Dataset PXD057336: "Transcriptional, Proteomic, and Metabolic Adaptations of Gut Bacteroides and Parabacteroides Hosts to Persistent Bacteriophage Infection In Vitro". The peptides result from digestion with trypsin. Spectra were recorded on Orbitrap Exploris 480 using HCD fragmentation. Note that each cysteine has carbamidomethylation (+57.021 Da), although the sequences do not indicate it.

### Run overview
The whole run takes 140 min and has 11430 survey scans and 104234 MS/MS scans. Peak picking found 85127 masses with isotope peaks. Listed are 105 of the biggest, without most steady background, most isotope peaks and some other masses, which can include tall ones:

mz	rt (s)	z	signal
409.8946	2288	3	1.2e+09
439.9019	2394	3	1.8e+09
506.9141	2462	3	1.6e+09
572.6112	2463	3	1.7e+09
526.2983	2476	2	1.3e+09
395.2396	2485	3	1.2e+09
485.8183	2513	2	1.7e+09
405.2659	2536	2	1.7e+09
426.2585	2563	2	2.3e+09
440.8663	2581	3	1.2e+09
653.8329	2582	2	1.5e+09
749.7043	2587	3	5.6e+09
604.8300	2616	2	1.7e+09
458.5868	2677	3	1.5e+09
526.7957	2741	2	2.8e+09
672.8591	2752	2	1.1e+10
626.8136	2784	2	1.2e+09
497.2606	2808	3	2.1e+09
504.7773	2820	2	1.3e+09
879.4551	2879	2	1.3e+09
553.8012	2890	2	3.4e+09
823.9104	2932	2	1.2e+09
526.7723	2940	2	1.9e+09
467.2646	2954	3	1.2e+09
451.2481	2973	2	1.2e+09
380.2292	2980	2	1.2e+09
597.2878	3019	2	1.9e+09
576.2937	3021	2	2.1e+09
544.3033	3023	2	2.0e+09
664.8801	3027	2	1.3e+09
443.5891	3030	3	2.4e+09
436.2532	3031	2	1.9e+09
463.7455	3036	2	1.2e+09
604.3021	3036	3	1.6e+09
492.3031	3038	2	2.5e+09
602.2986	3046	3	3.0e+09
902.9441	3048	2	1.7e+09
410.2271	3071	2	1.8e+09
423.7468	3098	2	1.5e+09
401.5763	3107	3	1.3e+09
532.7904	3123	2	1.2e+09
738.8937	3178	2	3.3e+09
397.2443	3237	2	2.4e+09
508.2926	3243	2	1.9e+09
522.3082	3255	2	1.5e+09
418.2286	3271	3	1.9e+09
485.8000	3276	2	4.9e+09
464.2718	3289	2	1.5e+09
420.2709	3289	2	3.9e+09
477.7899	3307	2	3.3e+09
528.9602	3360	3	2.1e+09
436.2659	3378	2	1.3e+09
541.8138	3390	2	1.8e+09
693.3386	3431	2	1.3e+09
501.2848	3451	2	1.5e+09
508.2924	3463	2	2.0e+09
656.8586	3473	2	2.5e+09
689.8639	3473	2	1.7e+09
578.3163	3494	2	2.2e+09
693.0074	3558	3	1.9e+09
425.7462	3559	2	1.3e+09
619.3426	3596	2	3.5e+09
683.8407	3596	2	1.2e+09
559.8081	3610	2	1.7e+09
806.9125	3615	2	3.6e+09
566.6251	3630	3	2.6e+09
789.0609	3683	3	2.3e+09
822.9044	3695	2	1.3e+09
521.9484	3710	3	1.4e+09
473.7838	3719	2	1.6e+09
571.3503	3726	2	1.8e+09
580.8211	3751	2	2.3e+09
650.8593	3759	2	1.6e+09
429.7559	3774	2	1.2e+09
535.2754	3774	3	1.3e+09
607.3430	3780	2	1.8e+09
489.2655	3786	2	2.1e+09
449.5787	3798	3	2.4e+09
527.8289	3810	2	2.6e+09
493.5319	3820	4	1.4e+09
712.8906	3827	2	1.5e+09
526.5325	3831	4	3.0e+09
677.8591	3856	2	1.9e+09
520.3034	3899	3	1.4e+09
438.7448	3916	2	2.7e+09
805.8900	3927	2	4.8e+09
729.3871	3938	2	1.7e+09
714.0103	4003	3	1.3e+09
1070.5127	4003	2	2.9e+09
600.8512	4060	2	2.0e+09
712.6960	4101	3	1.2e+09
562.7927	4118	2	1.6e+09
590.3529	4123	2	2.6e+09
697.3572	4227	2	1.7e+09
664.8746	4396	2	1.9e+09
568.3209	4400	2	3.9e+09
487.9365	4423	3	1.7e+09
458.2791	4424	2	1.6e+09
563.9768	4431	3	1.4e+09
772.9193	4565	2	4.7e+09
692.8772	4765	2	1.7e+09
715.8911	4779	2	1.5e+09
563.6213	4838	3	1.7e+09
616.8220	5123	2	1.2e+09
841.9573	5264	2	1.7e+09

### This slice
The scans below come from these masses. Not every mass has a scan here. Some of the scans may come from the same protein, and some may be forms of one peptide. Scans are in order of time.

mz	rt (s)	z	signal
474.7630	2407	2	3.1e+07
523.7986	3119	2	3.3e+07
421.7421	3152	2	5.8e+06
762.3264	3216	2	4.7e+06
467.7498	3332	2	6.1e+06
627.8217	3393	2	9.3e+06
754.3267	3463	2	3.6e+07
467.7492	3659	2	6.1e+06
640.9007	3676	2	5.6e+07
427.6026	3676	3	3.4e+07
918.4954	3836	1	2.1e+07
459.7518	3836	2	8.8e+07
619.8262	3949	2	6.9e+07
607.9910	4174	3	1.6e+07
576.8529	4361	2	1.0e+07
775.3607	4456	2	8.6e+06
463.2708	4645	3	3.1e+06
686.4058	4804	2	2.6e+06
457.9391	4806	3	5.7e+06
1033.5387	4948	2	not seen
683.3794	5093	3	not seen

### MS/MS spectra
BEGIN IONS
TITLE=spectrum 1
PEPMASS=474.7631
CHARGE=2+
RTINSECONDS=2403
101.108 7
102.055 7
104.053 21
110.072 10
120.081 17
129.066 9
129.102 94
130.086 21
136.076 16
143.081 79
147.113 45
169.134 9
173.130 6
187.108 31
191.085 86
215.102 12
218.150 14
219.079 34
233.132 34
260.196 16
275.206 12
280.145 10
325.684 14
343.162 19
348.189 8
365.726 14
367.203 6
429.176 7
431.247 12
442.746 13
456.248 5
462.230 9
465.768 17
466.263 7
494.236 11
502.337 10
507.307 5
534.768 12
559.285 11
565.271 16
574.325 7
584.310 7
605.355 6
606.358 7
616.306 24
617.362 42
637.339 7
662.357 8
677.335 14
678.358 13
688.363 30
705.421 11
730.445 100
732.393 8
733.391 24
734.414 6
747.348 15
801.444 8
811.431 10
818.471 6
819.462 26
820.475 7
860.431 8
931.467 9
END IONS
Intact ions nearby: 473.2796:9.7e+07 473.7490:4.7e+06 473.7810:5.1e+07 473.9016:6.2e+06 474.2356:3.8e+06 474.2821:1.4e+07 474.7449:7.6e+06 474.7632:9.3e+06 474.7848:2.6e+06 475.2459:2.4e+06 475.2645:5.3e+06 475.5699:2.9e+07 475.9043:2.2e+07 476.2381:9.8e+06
Explained peaks:
101.108: immonium K
104.053: immonium M
129.102: y1-H2O
130.086: y1-NH3
147.113: y1
191.085: a2
219.079: b2
275.206: y2
343.162: internal-IDN
365.726: y6²⁺
429.176: b4-H2O
431.247: y7²⁺
456.248: internal-IDNI
502.337: y4
617.362: y5
730.445: y6
Peptide candidates:
#1 SMIDNIKK (99%)
Protein: Uncharacterized protein (DWX27_04630, A0A412PDD9, Bacteroides intestinalis)

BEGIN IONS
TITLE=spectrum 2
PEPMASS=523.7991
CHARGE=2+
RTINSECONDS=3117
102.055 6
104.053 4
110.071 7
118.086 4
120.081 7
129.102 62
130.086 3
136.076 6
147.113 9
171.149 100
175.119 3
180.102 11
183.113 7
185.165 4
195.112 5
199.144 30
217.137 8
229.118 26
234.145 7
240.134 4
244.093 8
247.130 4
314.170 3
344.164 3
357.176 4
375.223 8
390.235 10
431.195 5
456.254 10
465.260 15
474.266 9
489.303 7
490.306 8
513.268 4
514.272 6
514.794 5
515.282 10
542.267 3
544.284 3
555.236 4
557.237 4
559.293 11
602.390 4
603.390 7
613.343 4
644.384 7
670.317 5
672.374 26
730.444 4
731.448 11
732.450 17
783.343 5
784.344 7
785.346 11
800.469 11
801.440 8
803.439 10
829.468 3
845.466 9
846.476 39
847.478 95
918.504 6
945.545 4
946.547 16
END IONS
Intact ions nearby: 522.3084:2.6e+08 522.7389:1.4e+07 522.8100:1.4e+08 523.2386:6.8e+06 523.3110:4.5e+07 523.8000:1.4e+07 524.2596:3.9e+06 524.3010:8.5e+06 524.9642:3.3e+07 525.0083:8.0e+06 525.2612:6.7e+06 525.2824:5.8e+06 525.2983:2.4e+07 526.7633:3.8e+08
Explained peaks:
102.055: immonium E
104.053: immonium M
118.086: y1
229.118: y2-H2O
247.130: y2
375.223: y3
456.254: b8-H2O²⁺
465.260: b8²⁺
514.794: parent-H2O²⁺
515.282: parent-NH3²⁺
542.267: b5-NH3
559.293: b5
644.384: a6
672.374: b6
730.444: y6
800.469: b7
918.504: y8
Peptide candidates:
#1 KGMELIKEV (99%)
Protein: 2-oxoglutarate ferredoxin oxidoreductase subunit gamma (DWX27_06265, A0A3E4ILH9, Bacteroides intestinalis)
Probably co-isolated: VVDGAIVGVSK [z=2] - y1 147.113, b2 199.144, y2 234.145, b3 314.170, y4 390.235, y5 489.303, y6 602.390

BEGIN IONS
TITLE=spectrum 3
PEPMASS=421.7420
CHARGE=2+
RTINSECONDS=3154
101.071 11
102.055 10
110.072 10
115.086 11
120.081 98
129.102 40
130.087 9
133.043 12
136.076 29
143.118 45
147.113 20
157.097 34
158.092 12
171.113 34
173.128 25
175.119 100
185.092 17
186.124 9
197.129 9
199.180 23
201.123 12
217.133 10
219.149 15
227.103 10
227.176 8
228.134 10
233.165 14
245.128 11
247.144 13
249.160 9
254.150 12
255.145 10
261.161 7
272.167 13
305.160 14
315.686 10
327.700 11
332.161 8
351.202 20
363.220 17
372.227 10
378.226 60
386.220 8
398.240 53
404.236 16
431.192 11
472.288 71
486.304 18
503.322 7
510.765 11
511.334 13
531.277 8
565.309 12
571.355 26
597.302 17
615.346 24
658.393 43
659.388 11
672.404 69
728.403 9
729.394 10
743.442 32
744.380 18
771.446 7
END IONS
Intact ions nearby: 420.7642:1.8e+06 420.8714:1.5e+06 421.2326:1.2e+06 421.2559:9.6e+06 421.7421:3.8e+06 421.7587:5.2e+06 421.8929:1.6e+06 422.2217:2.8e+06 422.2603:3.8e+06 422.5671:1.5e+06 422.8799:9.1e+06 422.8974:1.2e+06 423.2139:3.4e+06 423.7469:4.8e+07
Explained peaks:
120.081: immonium F
129.102: y1-H2O
130.087: y1-NH3
147.113: y1
157.097: a2
185.092: b2
332.161: b3
378.226: y7²⁺
398.240: y4
658.393: y6
Peptide candidates:
#1 SPFIPGPK (99%)
Protein: Pregnancy-associated plasma protein-A (BILFYP9_04200, A0A6N2X428, Bacteroides intestinalis)

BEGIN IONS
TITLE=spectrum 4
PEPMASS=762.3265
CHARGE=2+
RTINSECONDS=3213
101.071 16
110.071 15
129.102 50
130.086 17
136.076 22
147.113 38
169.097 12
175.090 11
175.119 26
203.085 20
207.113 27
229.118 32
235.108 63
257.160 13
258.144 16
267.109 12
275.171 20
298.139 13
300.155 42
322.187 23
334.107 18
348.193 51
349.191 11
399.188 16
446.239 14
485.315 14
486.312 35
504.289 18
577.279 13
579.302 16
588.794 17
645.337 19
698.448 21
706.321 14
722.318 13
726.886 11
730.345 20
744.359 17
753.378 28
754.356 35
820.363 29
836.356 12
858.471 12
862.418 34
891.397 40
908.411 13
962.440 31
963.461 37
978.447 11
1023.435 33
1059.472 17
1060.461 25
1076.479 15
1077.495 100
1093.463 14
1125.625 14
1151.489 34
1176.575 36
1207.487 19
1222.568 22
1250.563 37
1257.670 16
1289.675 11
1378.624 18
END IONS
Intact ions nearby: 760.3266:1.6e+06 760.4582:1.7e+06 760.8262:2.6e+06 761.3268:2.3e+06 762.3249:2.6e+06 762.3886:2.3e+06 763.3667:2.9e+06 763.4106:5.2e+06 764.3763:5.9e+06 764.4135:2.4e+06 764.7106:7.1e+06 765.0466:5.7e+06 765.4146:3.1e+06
Explained peaks:
129.102: y1-H2O
130.086: y1-NH3
147.113: y1
229.118: b2
300.155: b3
334.107: internal-DAM(ox)
446.239: y4
577.279: y5
706.321: y6
820.363: y7
891.397: y8
962.440: y9
1207.487: y11-NH3
Peptide candidates:
#1 IDAM(ox)DAANEMNNAK (98%)
Protein: 2-oxoglutarate ferredoxin oxidoreductase subunit gamma (DWX27_06265, A0A3E4ILH9, Bacteroides intestinalis)
Probably co-isolated: RFMGETWDQVQK [z=2] - y2 275.171, b7 908.411, b8 1023.435, b9 1151.489, b10 1250.563, b11 1378.624

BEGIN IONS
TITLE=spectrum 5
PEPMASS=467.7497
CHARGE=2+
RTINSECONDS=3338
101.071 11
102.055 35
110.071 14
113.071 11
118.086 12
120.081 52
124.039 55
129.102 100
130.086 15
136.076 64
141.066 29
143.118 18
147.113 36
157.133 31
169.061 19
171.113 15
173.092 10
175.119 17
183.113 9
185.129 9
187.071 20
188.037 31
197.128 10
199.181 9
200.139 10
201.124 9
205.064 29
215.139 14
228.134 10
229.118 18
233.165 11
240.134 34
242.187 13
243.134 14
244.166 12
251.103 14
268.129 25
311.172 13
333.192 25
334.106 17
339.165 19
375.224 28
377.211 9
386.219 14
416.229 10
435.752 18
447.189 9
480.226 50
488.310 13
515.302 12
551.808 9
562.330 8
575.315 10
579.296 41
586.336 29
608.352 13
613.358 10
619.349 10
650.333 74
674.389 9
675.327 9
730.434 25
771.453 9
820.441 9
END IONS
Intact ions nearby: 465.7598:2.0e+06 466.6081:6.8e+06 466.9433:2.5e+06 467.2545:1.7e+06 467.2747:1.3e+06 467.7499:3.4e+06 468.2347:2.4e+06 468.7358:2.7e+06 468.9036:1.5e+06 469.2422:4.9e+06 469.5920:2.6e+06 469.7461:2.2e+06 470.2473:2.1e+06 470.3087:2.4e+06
Against scan 2, this peptide measures about 112.10 Da lighter. The peaks in common include that scan's y1, y3 and y6. Moved by the same mass: that scan's b5 to 447.189 (b4 here).
Explained peaks:
102.055: immonium E
118.086: y1
141.066: b2-CH4SO
205.064: b2
229.118: y2-H2O
334.106: b3
375.224: y3
435.752: parent-CH4SO²⁺
447.189: b4
488.310: y4
730.434: y6
Peptide candidates:
#1 GM(ox)ELIKEV (90%)
Protein: 2-oxoglutarate ferredoxin oxidoreductase subunit gamma (DWX27_06265, A0A3E4ILH9, Bacteroides intestinalis)

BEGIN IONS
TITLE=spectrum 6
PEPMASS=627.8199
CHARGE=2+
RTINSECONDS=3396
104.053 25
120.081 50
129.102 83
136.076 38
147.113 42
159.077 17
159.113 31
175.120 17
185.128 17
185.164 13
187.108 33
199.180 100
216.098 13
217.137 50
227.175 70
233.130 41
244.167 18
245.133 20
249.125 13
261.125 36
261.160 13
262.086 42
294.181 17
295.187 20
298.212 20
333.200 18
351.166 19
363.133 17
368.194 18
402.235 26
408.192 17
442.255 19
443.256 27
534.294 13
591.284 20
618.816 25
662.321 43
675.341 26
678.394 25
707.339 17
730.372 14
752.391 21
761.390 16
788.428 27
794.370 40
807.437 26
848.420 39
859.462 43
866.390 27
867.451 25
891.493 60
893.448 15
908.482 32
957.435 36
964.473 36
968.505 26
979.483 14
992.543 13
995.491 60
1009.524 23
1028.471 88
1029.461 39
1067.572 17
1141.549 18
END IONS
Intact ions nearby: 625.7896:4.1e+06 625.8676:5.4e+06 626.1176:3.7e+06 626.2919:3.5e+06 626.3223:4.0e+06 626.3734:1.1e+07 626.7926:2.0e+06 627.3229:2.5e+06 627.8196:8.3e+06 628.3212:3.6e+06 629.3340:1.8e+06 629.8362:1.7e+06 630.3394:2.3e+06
Explained peaks:
104.053: immonium M
129.102: y1-H2O
136.076: immonium Y
147.113: y1
199.180: a2
227.175: b2
298.212: b3
618.816: parent-H2O²⁺
707.339: y6
730.372: y7-CH4SO
794.370: y7
957.435: y8
964.473: y9-CH4SO
1028.471: y9
1141.549: y10
Peptide candidates:
#1 ILAYSGLM(ox)ENK (90%)
Protein: 2-oxoglutarate ferredoxin oxidoreductase subunit gamma (DWX27_06265, A0A3E4ILH9, Bacteroides intestinalis)

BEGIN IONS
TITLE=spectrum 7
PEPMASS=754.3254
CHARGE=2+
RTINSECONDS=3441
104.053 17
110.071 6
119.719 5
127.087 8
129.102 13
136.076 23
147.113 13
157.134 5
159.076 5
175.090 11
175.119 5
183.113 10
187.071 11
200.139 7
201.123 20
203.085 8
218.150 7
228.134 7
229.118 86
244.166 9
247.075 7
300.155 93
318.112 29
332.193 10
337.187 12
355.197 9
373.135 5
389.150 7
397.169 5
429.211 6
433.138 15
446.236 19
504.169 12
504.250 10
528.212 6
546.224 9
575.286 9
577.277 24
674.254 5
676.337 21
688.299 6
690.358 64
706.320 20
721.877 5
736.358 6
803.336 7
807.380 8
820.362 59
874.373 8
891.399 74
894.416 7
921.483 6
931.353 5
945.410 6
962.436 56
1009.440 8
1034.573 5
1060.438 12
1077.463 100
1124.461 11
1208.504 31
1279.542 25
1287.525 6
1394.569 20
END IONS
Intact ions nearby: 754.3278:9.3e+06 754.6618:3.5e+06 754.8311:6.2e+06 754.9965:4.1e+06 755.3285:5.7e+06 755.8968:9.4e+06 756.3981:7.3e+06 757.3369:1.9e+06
Compared with scan 4, the neutral mass is about 16.00 Da lighter. Recurring here: that scan's b3, y1, y4, y5, y6, y7, y8 and y9.
Explained peaks:
104.053: immonium M
129.102: y1-H2O
147.113: y1
159.076: internal-DA-CO
175.090: internal-AM-CO
187.071: internal-DA
200.139: y2-H2O
201.123: a2
203.085: internal-AM
218.150: y2
229.118: b2
247.075: internal-MD
300.155: b3
318.112: internal-DAM
332.193: y3
389.150: internal-AMDA
429.211: y4-NH3
433.138: internal-DAMD
446.236: y4
528.212: b5-H2O
546.224: b5
577.277: y5
688.299: b7
706.320: y6
803.336: y7-NH3
820.362: y7
874.373: y8-NH3
891.399: y8
945.410: y9-NH3
962.436: y9
1060.438: y10-NH3
1077.463: y10
1208.504: y11
1279.542: y12
1394.569: y13
Peptide candidates:
#1 IDAMDAANEMNNAK (90%)
Protein: 2-oxoglutarate ferredoxin oxidoreductase subunit gamma (DWX27_06265, A0A3E4ILH9, Bacteroides intestinalis)
Probably co-isolated: QVEGVGYNQYDDSMTASQNR [z=3] - y1 175.119, b2 228.134, y4 504.250, y5 575.286, y6 676.337, y7 807.380, y8 894.416, y9 1009.440, y10 1124.461, y11 1287.525

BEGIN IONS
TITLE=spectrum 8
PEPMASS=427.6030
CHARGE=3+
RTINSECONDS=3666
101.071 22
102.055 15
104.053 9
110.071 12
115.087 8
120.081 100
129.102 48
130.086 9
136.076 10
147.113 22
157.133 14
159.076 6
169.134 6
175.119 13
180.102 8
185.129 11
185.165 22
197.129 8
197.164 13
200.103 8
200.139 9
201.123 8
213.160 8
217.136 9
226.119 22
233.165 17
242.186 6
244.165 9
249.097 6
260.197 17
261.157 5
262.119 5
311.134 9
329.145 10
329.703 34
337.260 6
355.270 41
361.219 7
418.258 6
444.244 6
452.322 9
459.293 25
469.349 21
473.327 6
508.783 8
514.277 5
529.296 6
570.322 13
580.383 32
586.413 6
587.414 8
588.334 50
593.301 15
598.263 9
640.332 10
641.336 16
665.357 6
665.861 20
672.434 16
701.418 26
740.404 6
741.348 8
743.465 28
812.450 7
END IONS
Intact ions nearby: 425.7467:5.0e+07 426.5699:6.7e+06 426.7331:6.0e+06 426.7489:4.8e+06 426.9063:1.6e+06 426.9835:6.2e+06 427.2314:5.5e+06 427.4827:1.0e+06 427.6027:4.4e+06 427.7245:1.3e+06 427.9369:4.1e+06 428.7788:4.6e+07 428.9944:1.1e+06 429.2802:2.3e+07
Explained peaks:
101.071: immonium Q
102.055: immonium E
129.102: y1-H2O
130.086: y1-NH3
147.113: y1
169.134: b3-H2O²⁺
242.186: b2
260.197: y2
311.134: internal-EAQ-H2O
329.145: internal-EAQ
337.260: b3-H2O
355.270: b3
452.322: b4
459.293: y4
570.322: y5-H2O
580.383: b5
588.334: y5
701.418: y6
812.450: y7-NH3
Peptide candidates:
#1 KLLPQIEAQLK (99%)
Protein: Uncharacterized protein (DWX27_04630, A0A412PDD9, Bacteroides intestinalis)

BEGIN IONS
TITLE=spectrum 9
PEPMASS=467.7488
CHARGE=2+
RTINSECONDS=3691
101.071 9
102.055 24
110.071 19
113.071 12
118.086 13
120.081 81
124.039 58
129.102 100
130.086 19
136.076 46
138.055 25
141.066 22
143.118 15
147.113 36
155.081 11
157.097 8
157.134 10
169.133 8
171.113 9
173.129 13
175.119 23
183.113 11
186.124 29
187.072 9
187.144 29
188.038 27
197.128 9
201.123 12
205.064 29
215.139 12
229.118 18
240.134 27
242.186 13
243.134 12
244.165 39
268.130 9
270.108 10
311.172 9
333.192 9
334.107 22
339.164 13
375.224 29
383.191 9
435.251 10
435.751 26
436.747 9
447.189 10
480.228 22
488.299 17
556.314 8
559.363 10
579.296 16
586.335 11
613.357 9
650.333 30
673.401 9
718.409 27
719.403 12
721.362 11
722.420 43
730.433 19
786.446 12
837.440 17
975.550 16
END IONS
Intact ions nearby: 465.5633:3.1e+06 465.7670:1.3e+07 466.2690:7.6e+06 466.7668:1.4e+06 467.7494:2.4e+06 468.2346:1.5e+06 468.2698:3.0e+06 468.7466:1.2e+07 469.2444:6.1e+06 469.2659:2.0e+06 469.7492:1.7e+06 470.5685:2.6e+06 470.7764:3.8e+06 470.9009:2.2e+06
Same precursor as scan 5, but 6 min later. The peaks in common include that scan's b2, b3, b4, y1, y3 and y6.
Explained peaks:
102.055: immonium E
118.086: y1
141.066: b2-CH4SO
205.064: b2
229.118: y2-H2O
270.108: b3-CH4SO
334.107: b3
375.224: y3
383.191: b4-CH4SO
435.751: parent-CH4SO²⁺
447.189: b4
730.433: y6
Peptide candidates:
#1 GM(ox)ELIKEV (90%)
Protein: 2-oxoglutarate ferredoxin oxidoreductase subunit gamma (DWX27_06265, A0A3E4ILH9, Bacteroides intestinalis)

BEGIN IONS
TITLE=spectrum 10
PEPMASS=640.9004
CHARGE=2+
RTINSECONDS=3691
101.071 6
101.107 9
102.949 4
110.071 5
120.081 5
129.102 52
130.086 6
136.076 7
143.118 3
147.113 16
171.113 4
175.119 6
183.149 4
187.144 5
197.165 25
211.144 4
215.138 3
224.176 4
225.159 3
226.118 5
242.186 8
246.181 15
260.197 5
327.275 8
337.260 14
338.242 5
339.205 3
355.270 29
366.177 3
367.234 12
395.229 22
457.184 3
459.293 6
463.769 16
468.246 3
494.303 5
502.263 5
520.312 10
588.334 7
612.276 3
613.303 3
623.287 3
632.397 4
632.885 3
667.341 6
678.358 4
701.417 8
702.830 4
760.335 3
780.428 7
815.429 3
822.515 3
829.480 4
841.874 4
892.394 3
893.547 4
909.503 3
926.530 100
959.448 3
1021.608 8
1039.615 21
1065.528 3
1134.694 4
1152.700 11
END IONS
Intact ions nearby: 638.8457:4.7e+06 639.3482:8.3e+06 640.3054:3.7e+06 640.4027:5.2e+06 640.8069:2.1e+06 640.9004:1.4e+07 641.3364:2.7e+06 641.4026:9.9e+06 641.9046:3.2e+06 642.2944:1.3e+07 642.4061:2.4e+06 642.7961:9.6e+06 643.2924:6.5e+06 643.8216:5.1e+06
Same neutral mass as scan 8, at another charge and at about the same time. Shared peaks include that scan's b2, b3, y1, y2, y4, y5 and y6.
Explained peaks:
101.071: immonium Q
101.107: a1
129.102: y1-H2O
130.086: y1-NH3
147.113: y1
183.149: internal-LP-CO
211.144: internal-LP
224.176: b2-H2O
225.159: b2-NH3
226.118: internal-PQ
242.186: b2
260.197: y2
327.275: a3
337.260: b3-H2O
338.242: b3-NH3
339.205: internal-LPQ
355.270: b3
459.293: y4
463.769: y8²⁺
468.246: internal-PQIE
520.312: y9²⁺
588.334: y5
667.341: internal-PQIEAQ
701.417: y6
822.515: b7
829.480: y7
893.547: b8
909.503: y8-NH3
926.530: y8
1021.608: b9
1039.615: y9
1134.694: b10
1152.700: y10
Peptide candidates:
#1 KLLPQIEAQLK (99%)
Protein: Uncharacterized protein (DWX27_04630, A0A412PDD9, Bacteroides intestinalis)

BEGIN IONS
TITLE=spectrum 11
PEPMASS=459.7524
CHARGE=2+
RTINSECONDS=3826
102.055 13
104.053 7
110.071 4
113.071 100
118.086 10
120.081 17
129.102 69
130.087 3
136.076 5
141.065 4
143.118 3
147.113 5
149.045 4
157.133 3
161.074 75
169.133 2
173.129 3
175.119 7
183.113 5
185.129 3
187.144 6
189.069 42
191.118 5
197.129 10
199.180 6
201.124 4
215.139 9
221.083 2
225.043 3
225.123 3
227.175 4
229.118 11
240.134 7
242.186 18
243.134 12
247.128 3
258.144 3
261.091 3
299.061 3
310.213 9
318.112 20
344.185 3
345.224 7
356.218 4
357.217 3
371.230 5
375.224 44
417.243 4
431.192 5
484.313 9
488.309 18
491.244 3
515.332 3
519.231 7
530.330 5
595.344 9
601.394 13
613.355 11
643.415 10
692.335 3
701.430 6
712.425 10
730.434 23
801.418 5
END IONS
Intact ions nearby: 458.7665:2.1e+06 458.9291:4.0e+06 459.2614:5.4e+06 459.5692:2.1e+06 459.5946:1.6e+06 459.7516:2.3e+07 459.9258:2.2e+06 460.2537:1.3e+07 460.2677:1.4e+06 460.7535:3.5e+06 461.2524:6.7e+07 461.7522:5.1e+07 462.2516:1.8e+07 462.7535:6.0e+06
Against scan 9, this peptide measures about 15.99 Da lighter. Recurring here: scan 9's y1, y3 and y6. Shifted by that mass: that scan's b2 to 189.069, b3 to 318.112, b4 to 431.192.
Explained peaks:
102.055: immonium E
104.053: immonium M
118.086: y1
161.074: a2
189.069: b2
229.118: y2-H2O
247.128: y2
318.112: b3
356.218: internal-ELI
357.217: y3-H2O
371.230: internal-IKE
375.224: y3
431.192: b4
484.313: internal-ELIK
488.309: y4
601.394: y5
712.425: y6-H2O
730.434: y6
801.418: b7
Peptide candidates:
#1 GMELIKEV (99%)
Protein: 2-oxoglutarate ferredoxin oxidoreductase subunit gamma (DWX27_06265, A0A3E4ILH9, Bacteroides intestinalis)

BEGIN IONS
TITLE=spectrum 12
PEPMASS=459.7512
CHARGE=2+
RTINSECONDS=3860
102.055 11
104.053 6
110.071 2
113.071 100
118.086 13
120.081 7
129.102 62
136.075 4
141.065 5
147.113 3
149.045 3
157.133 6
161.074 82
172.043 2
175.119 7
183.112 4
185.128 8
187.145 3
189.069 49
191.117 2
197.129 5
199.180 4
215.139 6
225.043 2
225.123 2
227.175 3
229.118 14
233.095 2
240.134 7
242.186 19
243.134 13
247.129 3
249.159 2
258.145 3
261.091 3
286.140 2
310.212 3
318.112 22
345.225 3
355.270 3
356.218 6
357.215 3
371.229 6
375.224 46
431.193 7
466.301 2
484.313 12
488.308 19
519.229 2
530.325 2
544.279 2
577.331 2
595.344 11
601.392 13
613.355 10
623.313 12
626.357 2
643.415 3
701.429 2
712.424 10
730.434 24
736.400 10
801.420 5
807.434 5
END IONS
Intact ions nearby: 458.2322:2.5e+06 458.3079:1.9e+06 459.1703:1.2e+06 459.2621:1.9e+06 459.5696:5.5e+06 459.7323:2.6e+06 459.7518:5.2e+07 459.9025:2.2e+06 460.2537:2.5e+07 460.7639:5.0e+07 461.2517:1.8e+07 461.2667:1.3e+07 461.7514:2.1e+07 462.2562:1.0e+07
Same precursor as scan 11. Shared peaks include scan 11's b4, b7, y1, y2, y3, y4, y5 and y6.
Explained peaks:
102.055: immonium E
104.053: immonium M
118.086: y1
161.074: a2
189.069: b2
199.180: internal-LI-CO
215.139: internal-EL-CO
225.123: internal-EL-H2O
227.175: internal-LI
229.118: y2-H2O
233.095: internal-ME-CO
240.134: internal-KE-H2O
242.186: internal-IK
243.134: internal-EL
247.129: y2
258.145: internal-KE
261.091: internal-ME
318.112: b3
355.270: internal-LIK
356.218: internal-ELI
357.215: y3-H2O
371.229: internal-IKE
375.224: y3
431.193: b4
484.313: internal-ELIK
488.308: y4
544.279: b5
601.392: y5
712.424: y6-H2O
730.434: y6
801.420: b7
Peptide candidates:
#1 GMELIKEV (99%)
Protein: 2-oxoglutarate ferredoxin oxidoreductase subunit gamma (DWX27_06265, A0A3E4ILH9, Bacteroides intestinalis)

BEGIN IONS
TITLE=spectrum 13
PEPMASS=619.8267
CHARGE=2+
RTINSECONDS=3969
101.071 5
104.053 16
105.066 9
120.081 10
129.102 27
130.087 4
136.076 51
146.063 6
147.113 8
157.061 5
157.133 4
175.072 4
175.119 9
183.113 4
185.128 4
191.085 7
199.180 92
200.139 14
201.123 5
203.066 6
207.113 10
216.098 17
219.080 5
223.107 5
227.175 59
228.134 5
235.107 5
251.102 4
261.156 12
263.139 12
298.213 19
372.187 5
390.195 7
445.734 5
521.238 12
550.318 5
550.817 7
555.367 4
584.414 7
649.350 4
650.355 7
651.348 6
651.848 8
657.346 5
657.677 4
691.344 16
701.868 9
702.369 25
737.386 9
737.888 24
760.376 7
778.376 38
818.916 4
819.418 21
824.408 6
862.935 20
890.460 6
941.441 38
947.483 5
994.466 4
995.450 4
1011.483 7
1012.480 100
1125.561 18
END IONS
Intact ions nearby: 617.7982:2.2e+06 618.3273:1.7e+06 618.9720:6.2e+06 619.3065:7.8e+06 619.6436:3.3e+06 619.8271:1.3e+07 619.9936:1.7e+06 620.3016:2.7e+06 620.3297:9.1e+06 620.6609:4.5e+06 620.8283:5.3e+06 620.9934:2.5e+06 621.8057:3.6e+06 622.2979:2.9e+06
Compared with scan 6, the neutral mass is about 15.99 Da lighter. Recurring here: scan 6's b2, b3 and y1. Shifted by that mass: scan 6's y6 to 691.344, y7 to 778.376, y8 to 941.441, y9 to 1012.480, y10 to 1125.561.
Explained peaks:
104.053: immonium M
129.102: y1-H2O
130.087: y1-NH3
136.076: immonium Y
147.113: y1
157.133: internal-LA-CO
185.128: internal-LA
199.180: a2
207.113: internal-AY-CO
223.107: internal-YS-CO
227.175: b2
235.107: internal-AY
251.102: internal-YS
261.156: y2
298.213: b3
372.187: y3-H2O
390.195: y3
521.238: y4
691.344: y6
778.376: y7
941.441: y8
994.466: y9-H2O
995.450: y9-NH3
1012.480: y9
1125.561: y10
Peptide candidates:
#1 ILAYSGLMENK (99%)
Protein: 2-oxoglutarate ferredoxin oxidoreductase subunit gamma (DWX27_06265, A0A3E4ILH9, Bacteroides intestinalis)

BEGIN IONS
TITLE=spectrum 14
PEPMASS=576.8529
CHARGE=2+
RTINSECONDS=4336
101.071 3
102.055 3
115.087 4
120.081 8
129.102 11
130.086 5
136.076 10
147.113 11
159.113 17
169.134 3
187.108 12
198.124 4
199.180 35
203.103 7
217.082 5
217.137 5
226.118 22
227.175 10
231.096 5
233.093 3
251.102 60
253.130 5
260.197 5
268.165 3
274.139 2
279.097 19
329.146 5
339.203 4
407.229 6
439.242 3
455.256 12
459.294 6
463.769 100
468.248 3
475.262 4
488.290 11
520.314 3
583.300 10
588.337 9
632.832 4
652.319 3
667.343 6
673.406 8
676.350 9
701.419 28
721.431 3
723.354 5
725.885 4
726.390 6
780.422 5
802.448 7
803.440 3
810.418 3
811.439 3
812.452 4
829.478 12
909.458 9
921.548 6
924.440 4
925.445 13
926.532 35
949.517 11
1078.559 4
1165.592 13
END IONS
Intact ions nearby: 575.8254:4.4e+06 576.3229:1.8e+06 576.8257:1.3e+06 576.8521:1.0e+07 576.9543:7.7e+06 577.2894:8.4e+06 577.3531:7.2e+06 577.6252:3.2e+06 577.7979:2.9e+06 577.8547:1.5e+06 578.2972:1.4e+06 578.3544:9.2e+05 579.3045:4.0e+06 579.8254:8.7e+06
Relative to scan 10, the neutral mass is about 128.10 Da lighter. The peaks in common include that scan's y2, y4, y5, y6, y7, y8, y8²⁺ and y9²⁺. Moved by the same mass: that scan's b3 to 227.175 (b2 here).
Explained peaks:
101.071: immonium Q
102.055: immonium E
129.102: y1-H2O
130.086: y1-NH3
147.113: y1
198.124: internal-PQ-CO
199.180: a2
226.118: internal-PQ
227.175: b2
260.197: y2
329.146: internal-EAQ
339.203: internal-LPQ
455.256: y8-NH3²⁺
459.294: y4
463.769: y8²⁺
468.248: internal-PQIE
520.314: y9²⁺
588.337: y5
667.343: internal-PQIEAQ
701.419: y6
812.452: y7-NH3
829.478: y7
926.532: y8
Peptide candidates:
#1 LLPQIEAQLK (99%)
Protein: Uncharacterized protein (DWX27_04630, A0A412PDD9, Bacteroides intestinalis)
Probably co-isolated: DYVSVSEFEGKPMLK [z=3] - b2 279.097, y4 488.290, y6 673.406, y7 802.448, y8 949.517, y9 1078.559, y10 1165.592

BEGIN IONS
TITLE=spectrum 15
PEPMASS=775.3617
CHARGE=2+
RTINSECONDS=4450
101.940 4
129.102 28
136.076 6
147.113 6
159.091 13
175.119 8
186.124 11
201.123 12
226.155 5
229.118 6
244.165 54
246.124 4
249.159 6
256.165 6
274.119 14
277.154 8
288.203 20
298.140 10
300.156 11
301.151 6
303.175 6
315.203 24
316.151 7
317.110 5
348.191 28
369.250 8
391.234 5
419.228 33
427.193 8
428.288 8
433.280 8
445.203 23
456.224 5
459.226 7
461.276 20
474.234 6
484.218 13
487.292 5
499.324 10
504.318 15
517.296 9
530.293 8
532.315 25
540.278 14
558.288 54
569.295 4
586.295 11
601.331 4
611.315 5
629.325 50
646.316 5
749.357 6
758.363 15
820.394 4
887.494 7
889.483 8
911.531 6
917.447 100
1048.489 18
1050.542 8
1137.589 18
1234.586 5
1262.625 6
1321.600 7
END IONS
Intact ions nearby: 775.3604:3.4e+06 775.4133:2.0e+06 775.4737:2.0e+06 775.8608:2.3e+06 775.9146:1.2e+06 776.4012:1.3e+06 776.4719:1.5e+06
Explained peaks:
136.076: immonium Y
159.091: immonium W
175.119: y1
201.123: a2
229.118: b2
298.140: b3-H2O
303.175: y2
316.151: b3
459.226: y8²⁺
484.218: b4-H2O
586.295: y5
749.357: y6
820.394: y7
917.447: y8
1048.489: y9
1321.600: y11
Peptide candidates:
#1 EVSWMPAYGPEQR (99%)
Protein: 2-oxoglutarate ferredoxin oxidoreductase subunit gamma (DWX27_06265, A0A3E4ILH9, Bacteroides intestinalis)
Probably co-isolated: ADIISYIKENDIR [z=2] - y2 288.203, b3 300.156, y5 646.316, y7 887.494, y9 1137.589, b11 1262.625

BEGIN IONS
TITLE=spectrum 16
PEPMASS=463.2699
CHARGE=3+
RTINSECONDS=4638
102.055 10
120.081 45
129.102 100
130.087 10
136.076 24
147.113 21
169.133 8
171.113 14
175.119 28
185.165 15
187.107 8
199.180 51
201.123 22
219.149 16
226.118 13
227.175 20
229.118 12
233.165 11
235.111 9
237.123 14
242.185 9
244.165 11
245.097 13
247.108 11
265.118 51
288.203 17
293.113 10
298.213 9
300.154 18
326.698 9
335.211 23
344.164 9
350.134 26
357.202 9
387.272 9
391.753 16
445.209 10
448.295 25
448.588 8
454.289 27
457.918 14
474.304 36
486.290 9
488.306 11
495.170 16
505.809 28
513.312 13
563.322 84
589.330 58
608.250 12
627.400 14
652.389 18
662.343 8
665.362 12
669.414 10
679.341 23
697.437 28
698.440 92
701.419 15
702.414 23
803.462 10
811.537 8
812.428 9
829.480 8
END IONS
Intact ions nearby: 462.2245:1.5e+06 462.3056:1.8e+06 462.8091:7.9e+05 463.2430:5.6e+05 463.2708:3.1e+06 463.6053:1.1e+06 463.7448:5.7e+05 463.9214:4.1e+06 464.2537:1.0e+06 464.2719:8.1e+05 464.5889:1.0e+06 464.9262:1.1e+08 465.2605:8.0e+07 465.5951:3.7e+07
Explained peaks:
175.119: y1
242.185: b2
288.203: y2
387.272: y3
474.304: y4
589.330: y5
702.414: y6
803.462: y7
Peptide candidates:
#1 LKPM(ox)VTLDSVLR (90%)
Protein: 2-oxoglutarate ferredoxin oxidoreductase subunit gamma (DWX27_06265, A0A3E4ILH9, Bacteroides intestinalis)

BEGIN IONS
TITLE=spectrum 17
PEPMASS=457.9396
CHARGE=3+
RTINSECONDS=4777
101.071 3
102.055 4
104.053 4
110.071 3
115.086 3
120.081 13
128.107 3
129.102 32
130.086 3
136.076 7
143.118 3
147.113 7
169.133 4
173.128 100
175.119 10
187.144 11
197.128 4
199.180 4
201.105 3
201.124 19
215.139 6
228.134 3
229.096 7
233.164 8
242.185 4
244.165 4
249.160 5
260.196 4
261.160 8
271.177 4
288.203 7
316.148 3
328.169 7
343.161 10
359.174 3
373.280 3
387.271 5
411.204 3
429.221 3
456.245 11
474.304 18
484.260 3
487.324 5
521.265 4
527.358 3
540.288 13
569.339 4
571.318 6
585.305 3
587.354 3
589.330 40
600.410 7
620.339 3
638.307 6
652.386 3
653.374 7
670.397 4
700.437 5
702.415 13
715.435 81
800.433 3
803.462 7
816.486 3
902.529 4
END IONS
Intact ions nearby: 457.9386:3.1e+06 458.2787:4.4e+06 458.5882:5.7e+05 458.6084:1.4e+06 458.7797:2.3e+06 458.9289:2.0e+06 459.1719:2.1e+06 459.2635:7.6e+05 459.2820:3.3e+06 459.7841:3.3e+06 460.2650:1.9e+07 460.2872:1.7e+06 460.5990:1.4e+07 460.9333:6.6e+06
Compared with scan 16, the neutral mass is about 15.99 Da lighter. Recurring here: that scan's b2, y1, y2, y3, y4, y5, y6 and y7.
Explained peaks:
104.053: immonium M
175.119: y1
242.185: b2
271.177: y2-NH3
288.203: y2
316.148: internal-LDS
328.169: internal-PMV
387.271: y3
474.304: y4
571.318: y5-H2O
589.330: y5
652.386: b6-H2O
653.374: b6-NH3
670.397: b6
702.415: y6
803.462: y7
902.529: y8
Peptide candidates:
#1 LKPMVTLDSVLR (99%)
Protein: 2-oxoglutarate ferredoxin oxidoreductase subunit gamma (DWX27_06265, A0A3E4ILH9, Bacteroides intestinalis)

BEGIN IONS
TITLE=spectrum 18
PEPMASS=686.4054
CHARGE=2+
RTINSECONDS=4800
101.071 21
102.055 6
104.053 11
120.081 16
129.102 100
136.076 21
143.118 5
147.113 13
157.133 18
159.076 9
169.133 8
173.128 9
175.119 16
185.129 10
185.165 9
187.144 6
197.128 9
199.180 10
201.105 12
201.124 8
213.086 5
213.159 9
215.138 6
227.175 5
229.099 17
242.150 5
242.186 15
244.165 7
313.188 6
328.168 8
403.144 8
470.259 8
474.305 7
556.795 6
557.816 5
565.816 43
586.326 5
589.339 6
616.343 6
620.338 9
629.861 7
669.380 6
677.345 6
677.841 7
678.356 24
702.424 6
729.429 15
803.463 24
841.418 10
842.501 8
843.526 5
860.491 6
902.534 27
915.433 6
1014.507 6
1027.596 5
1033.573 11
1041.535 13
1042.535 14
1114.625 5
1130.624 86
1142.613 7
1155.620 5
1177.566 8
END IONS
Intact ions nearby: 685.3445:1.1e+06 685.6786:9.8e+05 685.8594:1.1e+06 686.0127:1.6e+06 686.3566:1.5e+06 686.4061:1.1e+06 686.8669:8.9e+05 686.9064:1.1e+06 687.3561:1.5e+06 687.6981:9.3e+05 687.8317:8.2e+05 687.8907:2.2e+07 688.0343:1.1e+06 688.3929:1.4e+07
Same neutral mass as scan 17, in a different charge state and at about the same time. Shared peaks include that scan's b2, y1, y4, y5, y6, y7 and y8.
Explained peaks:
104.053: immonium M
175.119: y1
242.186: b2
328.168: internal-PMV
474.305: y4
565.816: y10²⁺
589.339: y5
629.861: y11²⁺
702.424: y6
803.463: y7
902.534: y8
1033.573: y9
1130.624: y10
Peptide candidates:
#1 LKPMVTLDSVLR (99%)
Protein: 2-oxoglutarate ferredoxin oxidoreductase subunit gamma (DWX27_06265, A0A3E4ILH9, Bacteroides intestinalis)
Probably co-isolated: ALQLCDEAISLYPDYKR [z=3] - b2 185.129, b3 313.188, y5 678.356, y6 841.418, y8 1041.535

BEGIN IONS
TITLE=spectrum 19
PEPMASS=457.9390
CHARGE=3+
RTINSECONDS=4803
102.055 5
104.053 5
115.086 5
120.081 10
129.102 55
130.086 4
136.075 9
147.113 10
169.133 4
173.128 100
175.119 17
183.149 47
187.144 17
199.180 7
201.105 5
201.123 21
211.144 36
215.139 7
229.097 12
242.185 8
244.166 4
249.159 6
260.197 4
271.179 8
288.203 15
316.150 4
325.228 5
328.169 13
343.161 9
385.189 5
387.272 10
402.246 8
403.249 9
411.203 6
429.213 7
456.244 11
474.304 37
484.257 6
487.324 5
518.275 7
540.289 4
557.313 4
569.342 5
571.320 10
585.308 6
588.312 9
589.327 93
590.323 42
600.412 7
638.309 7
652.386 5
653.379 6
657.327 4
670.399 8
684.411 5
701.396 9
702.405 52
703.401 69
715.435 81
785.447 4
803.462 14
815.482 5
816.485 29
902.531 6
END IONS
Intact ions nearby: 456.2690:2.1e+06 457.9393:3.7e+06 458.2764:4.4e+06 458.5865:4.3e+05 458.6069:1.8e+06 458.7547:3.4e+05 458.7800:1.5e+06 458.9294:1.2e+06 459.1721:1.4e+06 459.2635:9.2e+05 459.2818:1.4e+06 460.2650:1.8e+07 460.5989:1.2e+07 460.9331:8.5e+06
The same neutral mass as scan 18, at another charge and at about the same time. The peaks in common include that scan's b2, y1, y4, y5, y7 and y8.
Explained peaks:
104.053: immonium M
175.119: y1
242.185: b2
271.179: y2-NH3
288.203: y2
316.150: internal-LDS
328.169: internal-PMV
387.272: y3
429.213: internal-PMVT
474.304: y4
569.342: b5
571.320: y5-H2O
589.327: y5
652.386: b6-H2O
657.327: internal-PMVTLD
670.399: b6
684.411: y6-H2O
785.447: y7-H2O
803.462: y7
902.531: y8
Peptide candidates:
#1 LKPMVTLDSVLR (99%)
Protein: 2-oxoglutarate ferredoxin oxidoreductase subunit gamma (DWX27_06265, A0A3E4ILH9, Bacteroides intestinalis)

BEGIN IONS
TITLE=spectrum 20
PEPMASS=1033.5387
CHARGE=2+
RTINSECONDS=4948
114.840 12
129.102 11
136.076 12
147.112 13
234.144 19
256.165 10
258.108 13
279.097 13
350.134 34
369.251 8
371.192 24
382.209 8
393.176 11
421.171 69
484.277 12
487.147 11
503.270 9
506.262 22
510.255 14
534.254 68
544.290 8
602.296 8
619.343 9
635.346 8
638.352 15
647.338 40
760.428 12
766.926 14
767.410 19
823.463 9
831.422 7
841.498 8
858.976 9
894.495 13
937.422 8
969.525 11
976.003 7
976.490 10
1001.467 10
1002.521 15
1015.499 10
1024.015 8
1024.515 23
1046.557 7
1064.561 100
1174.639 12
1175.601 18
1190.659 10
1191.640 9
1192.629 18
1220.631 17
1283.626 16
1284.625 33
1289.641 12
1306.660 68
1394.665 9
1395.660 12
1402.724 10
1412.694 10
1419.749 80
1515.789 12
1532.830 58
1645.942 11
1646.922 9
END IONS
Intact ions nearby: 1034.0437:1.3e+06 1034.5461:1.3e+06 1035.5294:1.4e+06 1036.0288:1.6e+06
Explained peaks:
129.102: y1-H2O
136.076: immonium Y
147.112: y1
234.144: y2
256.165: internal-AAI
258.108: internal-DAA
279.097: b2
350.134: b3
369.251: internal-AAII
371.192: internal-DAAI
393.176: a4
421.171: b4
506.262: a5
510.255: y4
534.254: b5
619.343: a6
638.352: y5
647.338: b6
760.428: b7
766.926: y13²⁺
823.463: y14²⁺
858.976: y15²⁺
894.495: y16²⁺
1002.521: b9
1046.557: y9-H2O
1064.561: y9
1175.601: y10-NH3
1192.629: y10
1289.641: y11-NH3
1306.660: y11
1402.724: y12-NH3
1419.749: y12
1515.789: y13-NH3
1532.830: y13
Peptide candidates:
#1 YDAAIILNQPSLEKFESK (90%)
Protein: 2-oxoglutarate ferredoxin oxidoreductase subunit gamma (DWX27_06265, A0A3E4ILH9, Bacteroides intestinalis)

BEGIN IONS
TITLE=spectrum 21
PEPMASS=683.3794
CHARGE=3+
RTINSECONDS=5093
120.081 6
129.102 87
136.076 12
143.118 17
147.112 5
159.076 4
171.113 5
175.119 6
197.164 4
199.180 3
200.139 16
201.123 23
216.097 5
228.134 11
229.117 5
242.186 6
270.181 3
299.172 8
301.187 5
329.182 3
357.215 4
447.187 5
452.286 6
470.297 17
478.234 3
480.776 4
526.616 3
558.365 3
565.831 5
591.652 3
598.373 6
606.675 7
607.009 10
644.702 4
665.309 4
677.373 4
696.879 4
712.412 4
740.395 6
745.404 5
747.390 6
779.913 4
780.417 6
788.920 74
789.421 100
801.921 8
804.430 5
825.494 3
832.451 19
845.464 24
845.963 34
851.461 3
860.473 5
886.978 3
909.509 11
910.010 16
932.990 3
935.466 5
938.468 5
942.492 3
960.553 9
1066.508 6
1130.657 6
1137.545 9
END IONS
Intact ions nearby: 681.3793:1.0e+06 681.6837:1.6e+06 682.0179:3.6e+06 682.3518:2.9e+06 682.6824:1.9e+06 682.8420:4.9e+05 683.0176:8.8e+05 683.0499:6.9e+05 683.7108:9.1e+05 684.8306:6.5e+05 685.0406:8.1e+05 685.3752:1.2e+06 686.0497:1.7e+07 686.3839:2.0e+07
Explained peaks:
129.102: y1-H2O
136.076: immonium Y
147.112: y1
159.076: b2
216.097: b3
301.187: a4
329.182: b4
677.373: parent-H2O³⁺
712.412: y6
747.390: y13²⁺
825.494: y7
851.461: y15-H2O²⁺
860.473: y15²⁺
Peptide candidates:
#1 TGGILIYDGYGIINPPTRK (90%)
Protein: 2-oxoglutarate ferredoxin oxidoreductase subunit gamma (DWX27_06265, A0A3E4ILH9, Bacteroides intestinalis)
Probably co-isolated: NLAMMNVIAMEK [z=2] - b2 228.134, b3 299.172, y4 478.234, y7 804.430, y8 935.466, y9 1066.508, y10 1137.545

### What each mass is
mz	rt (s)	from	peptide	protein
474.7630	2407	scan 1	SMIDNIKK	Uncharacterized protein (A0A412PDD9)
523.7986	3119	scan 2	KGMELIKEV	2-oxoglutarate ferredoxin oxidoreductase subunit gamma (A0A3E4ILH9)
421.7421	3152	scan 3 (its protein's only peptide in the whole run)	SPFIPGPK	Pregnancy-associated plasma protein-A (A0A6N2X428) (rests on one peptide)
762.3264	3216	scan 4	IDAM(ox)DAANEMNNAK	2-oxoglutarate ferredoxin oxidoreductase subunit gamma (A0A3E4ILH9)
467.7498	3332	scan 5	GM(ox)ELIKEV	2-oxoglutarate ferredoxin oxidoreductase subunit gamma (A0A3E4ILH9)
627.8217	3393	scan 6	ILAYSGLM(ox)ENK	2-oxoglutarate ferredoxin oxidoreductase subunit gamma (A0A3E4ILH9)
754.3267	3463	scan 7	IDAMDAANEMNNAK	2-oxoglutarate ferredoxin oxidoreductase subunit gamma (A0A3E4ILH9)
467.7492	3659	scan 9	GM(ox)ELIKEV	2-oxoglutarate ferredoxin oxidoreductase subunit gamma (A0A3E4ILH9)
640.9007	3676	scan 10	KLLPQIEAQLK	Uncharacterized protein (A0A412PDD9)
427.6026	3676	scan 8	KLLPQIEAQLK	Uncharacterized protein (A0A412PDD9)
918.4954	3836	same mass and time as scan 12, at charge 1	GMELIKEV	2-oxoglutarate ferredoxin oxidoreductase subunit gamma (A0A3E4ILH9)
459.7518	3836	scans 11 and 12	GMELIKEV	2-oxoglutarate ferredoxin oxidoreductase subunit gamma (A0A3E4ILH9)
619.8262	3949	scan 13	ILAYSGLMENK	2-oxoglutarate ferredoxin oxidoreductase subunit gamma (A0A3E4ILH9)
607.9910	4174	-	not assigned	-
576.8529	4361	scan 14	LLPQIEAQLK	Uncharacterized protein (A0A412PDD9)
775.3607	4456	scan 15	EVSWMPAYGPEQR	2-oxoglutarate ferredoxin oxidoreductase subunit gamma (A0A3E4ILH9)
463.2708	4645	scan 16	LKPM(ox)VTLDSVLR	2-oxoglutarate ferredoxin oxidoreductase subunit gamma (A0A3E4ILH9)
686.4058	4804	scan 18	LKPMVTLDSVLR	2-oxoglutarate ferredoxin oxidoreductase subunit gamma (A0A3E4ILH9)
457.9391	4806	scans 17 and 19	LKPMVTLDSVLR	2-oxoglutarate ferredoxin oxidoreductase subunit gamma (A0A3E4ILH9)
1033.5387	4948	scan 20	YDAAIILNQPSLEKFESK	2-oxoglutarate ferredoxin oxidoreductase subunit gamma (A0A3E4ILH9)
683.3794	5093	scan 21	TGGILIYDGYGIINPPTRK	2-oxoglutarate ferredoxin oxidoreductase subunit gamma (A0A3E4ILH9)

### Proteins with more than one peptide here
- Scans 1, 8, 10 and 14: 3 peptides of Uncharacterized protein (DWX27_04630, A0A412PDD9, Bacteroides intestinalis). These scans cover residues 234-251 of its 251 residues.
- Scans 2, 4, 5, 6, 7, 9, 11, 12, 13, 15, 16, 17, 18, 19, 20 and 21: 8 peptides of 2-oxoglutarate ferredoxin oxidoreductase subunit gamma (DWX27_06265, A0A3E4ILH9, Bacteroides intestinalis). These scans cover residues 21-44, 67-84, 87-105, 112-125, 138-149 and 172-180 of its 180 residues.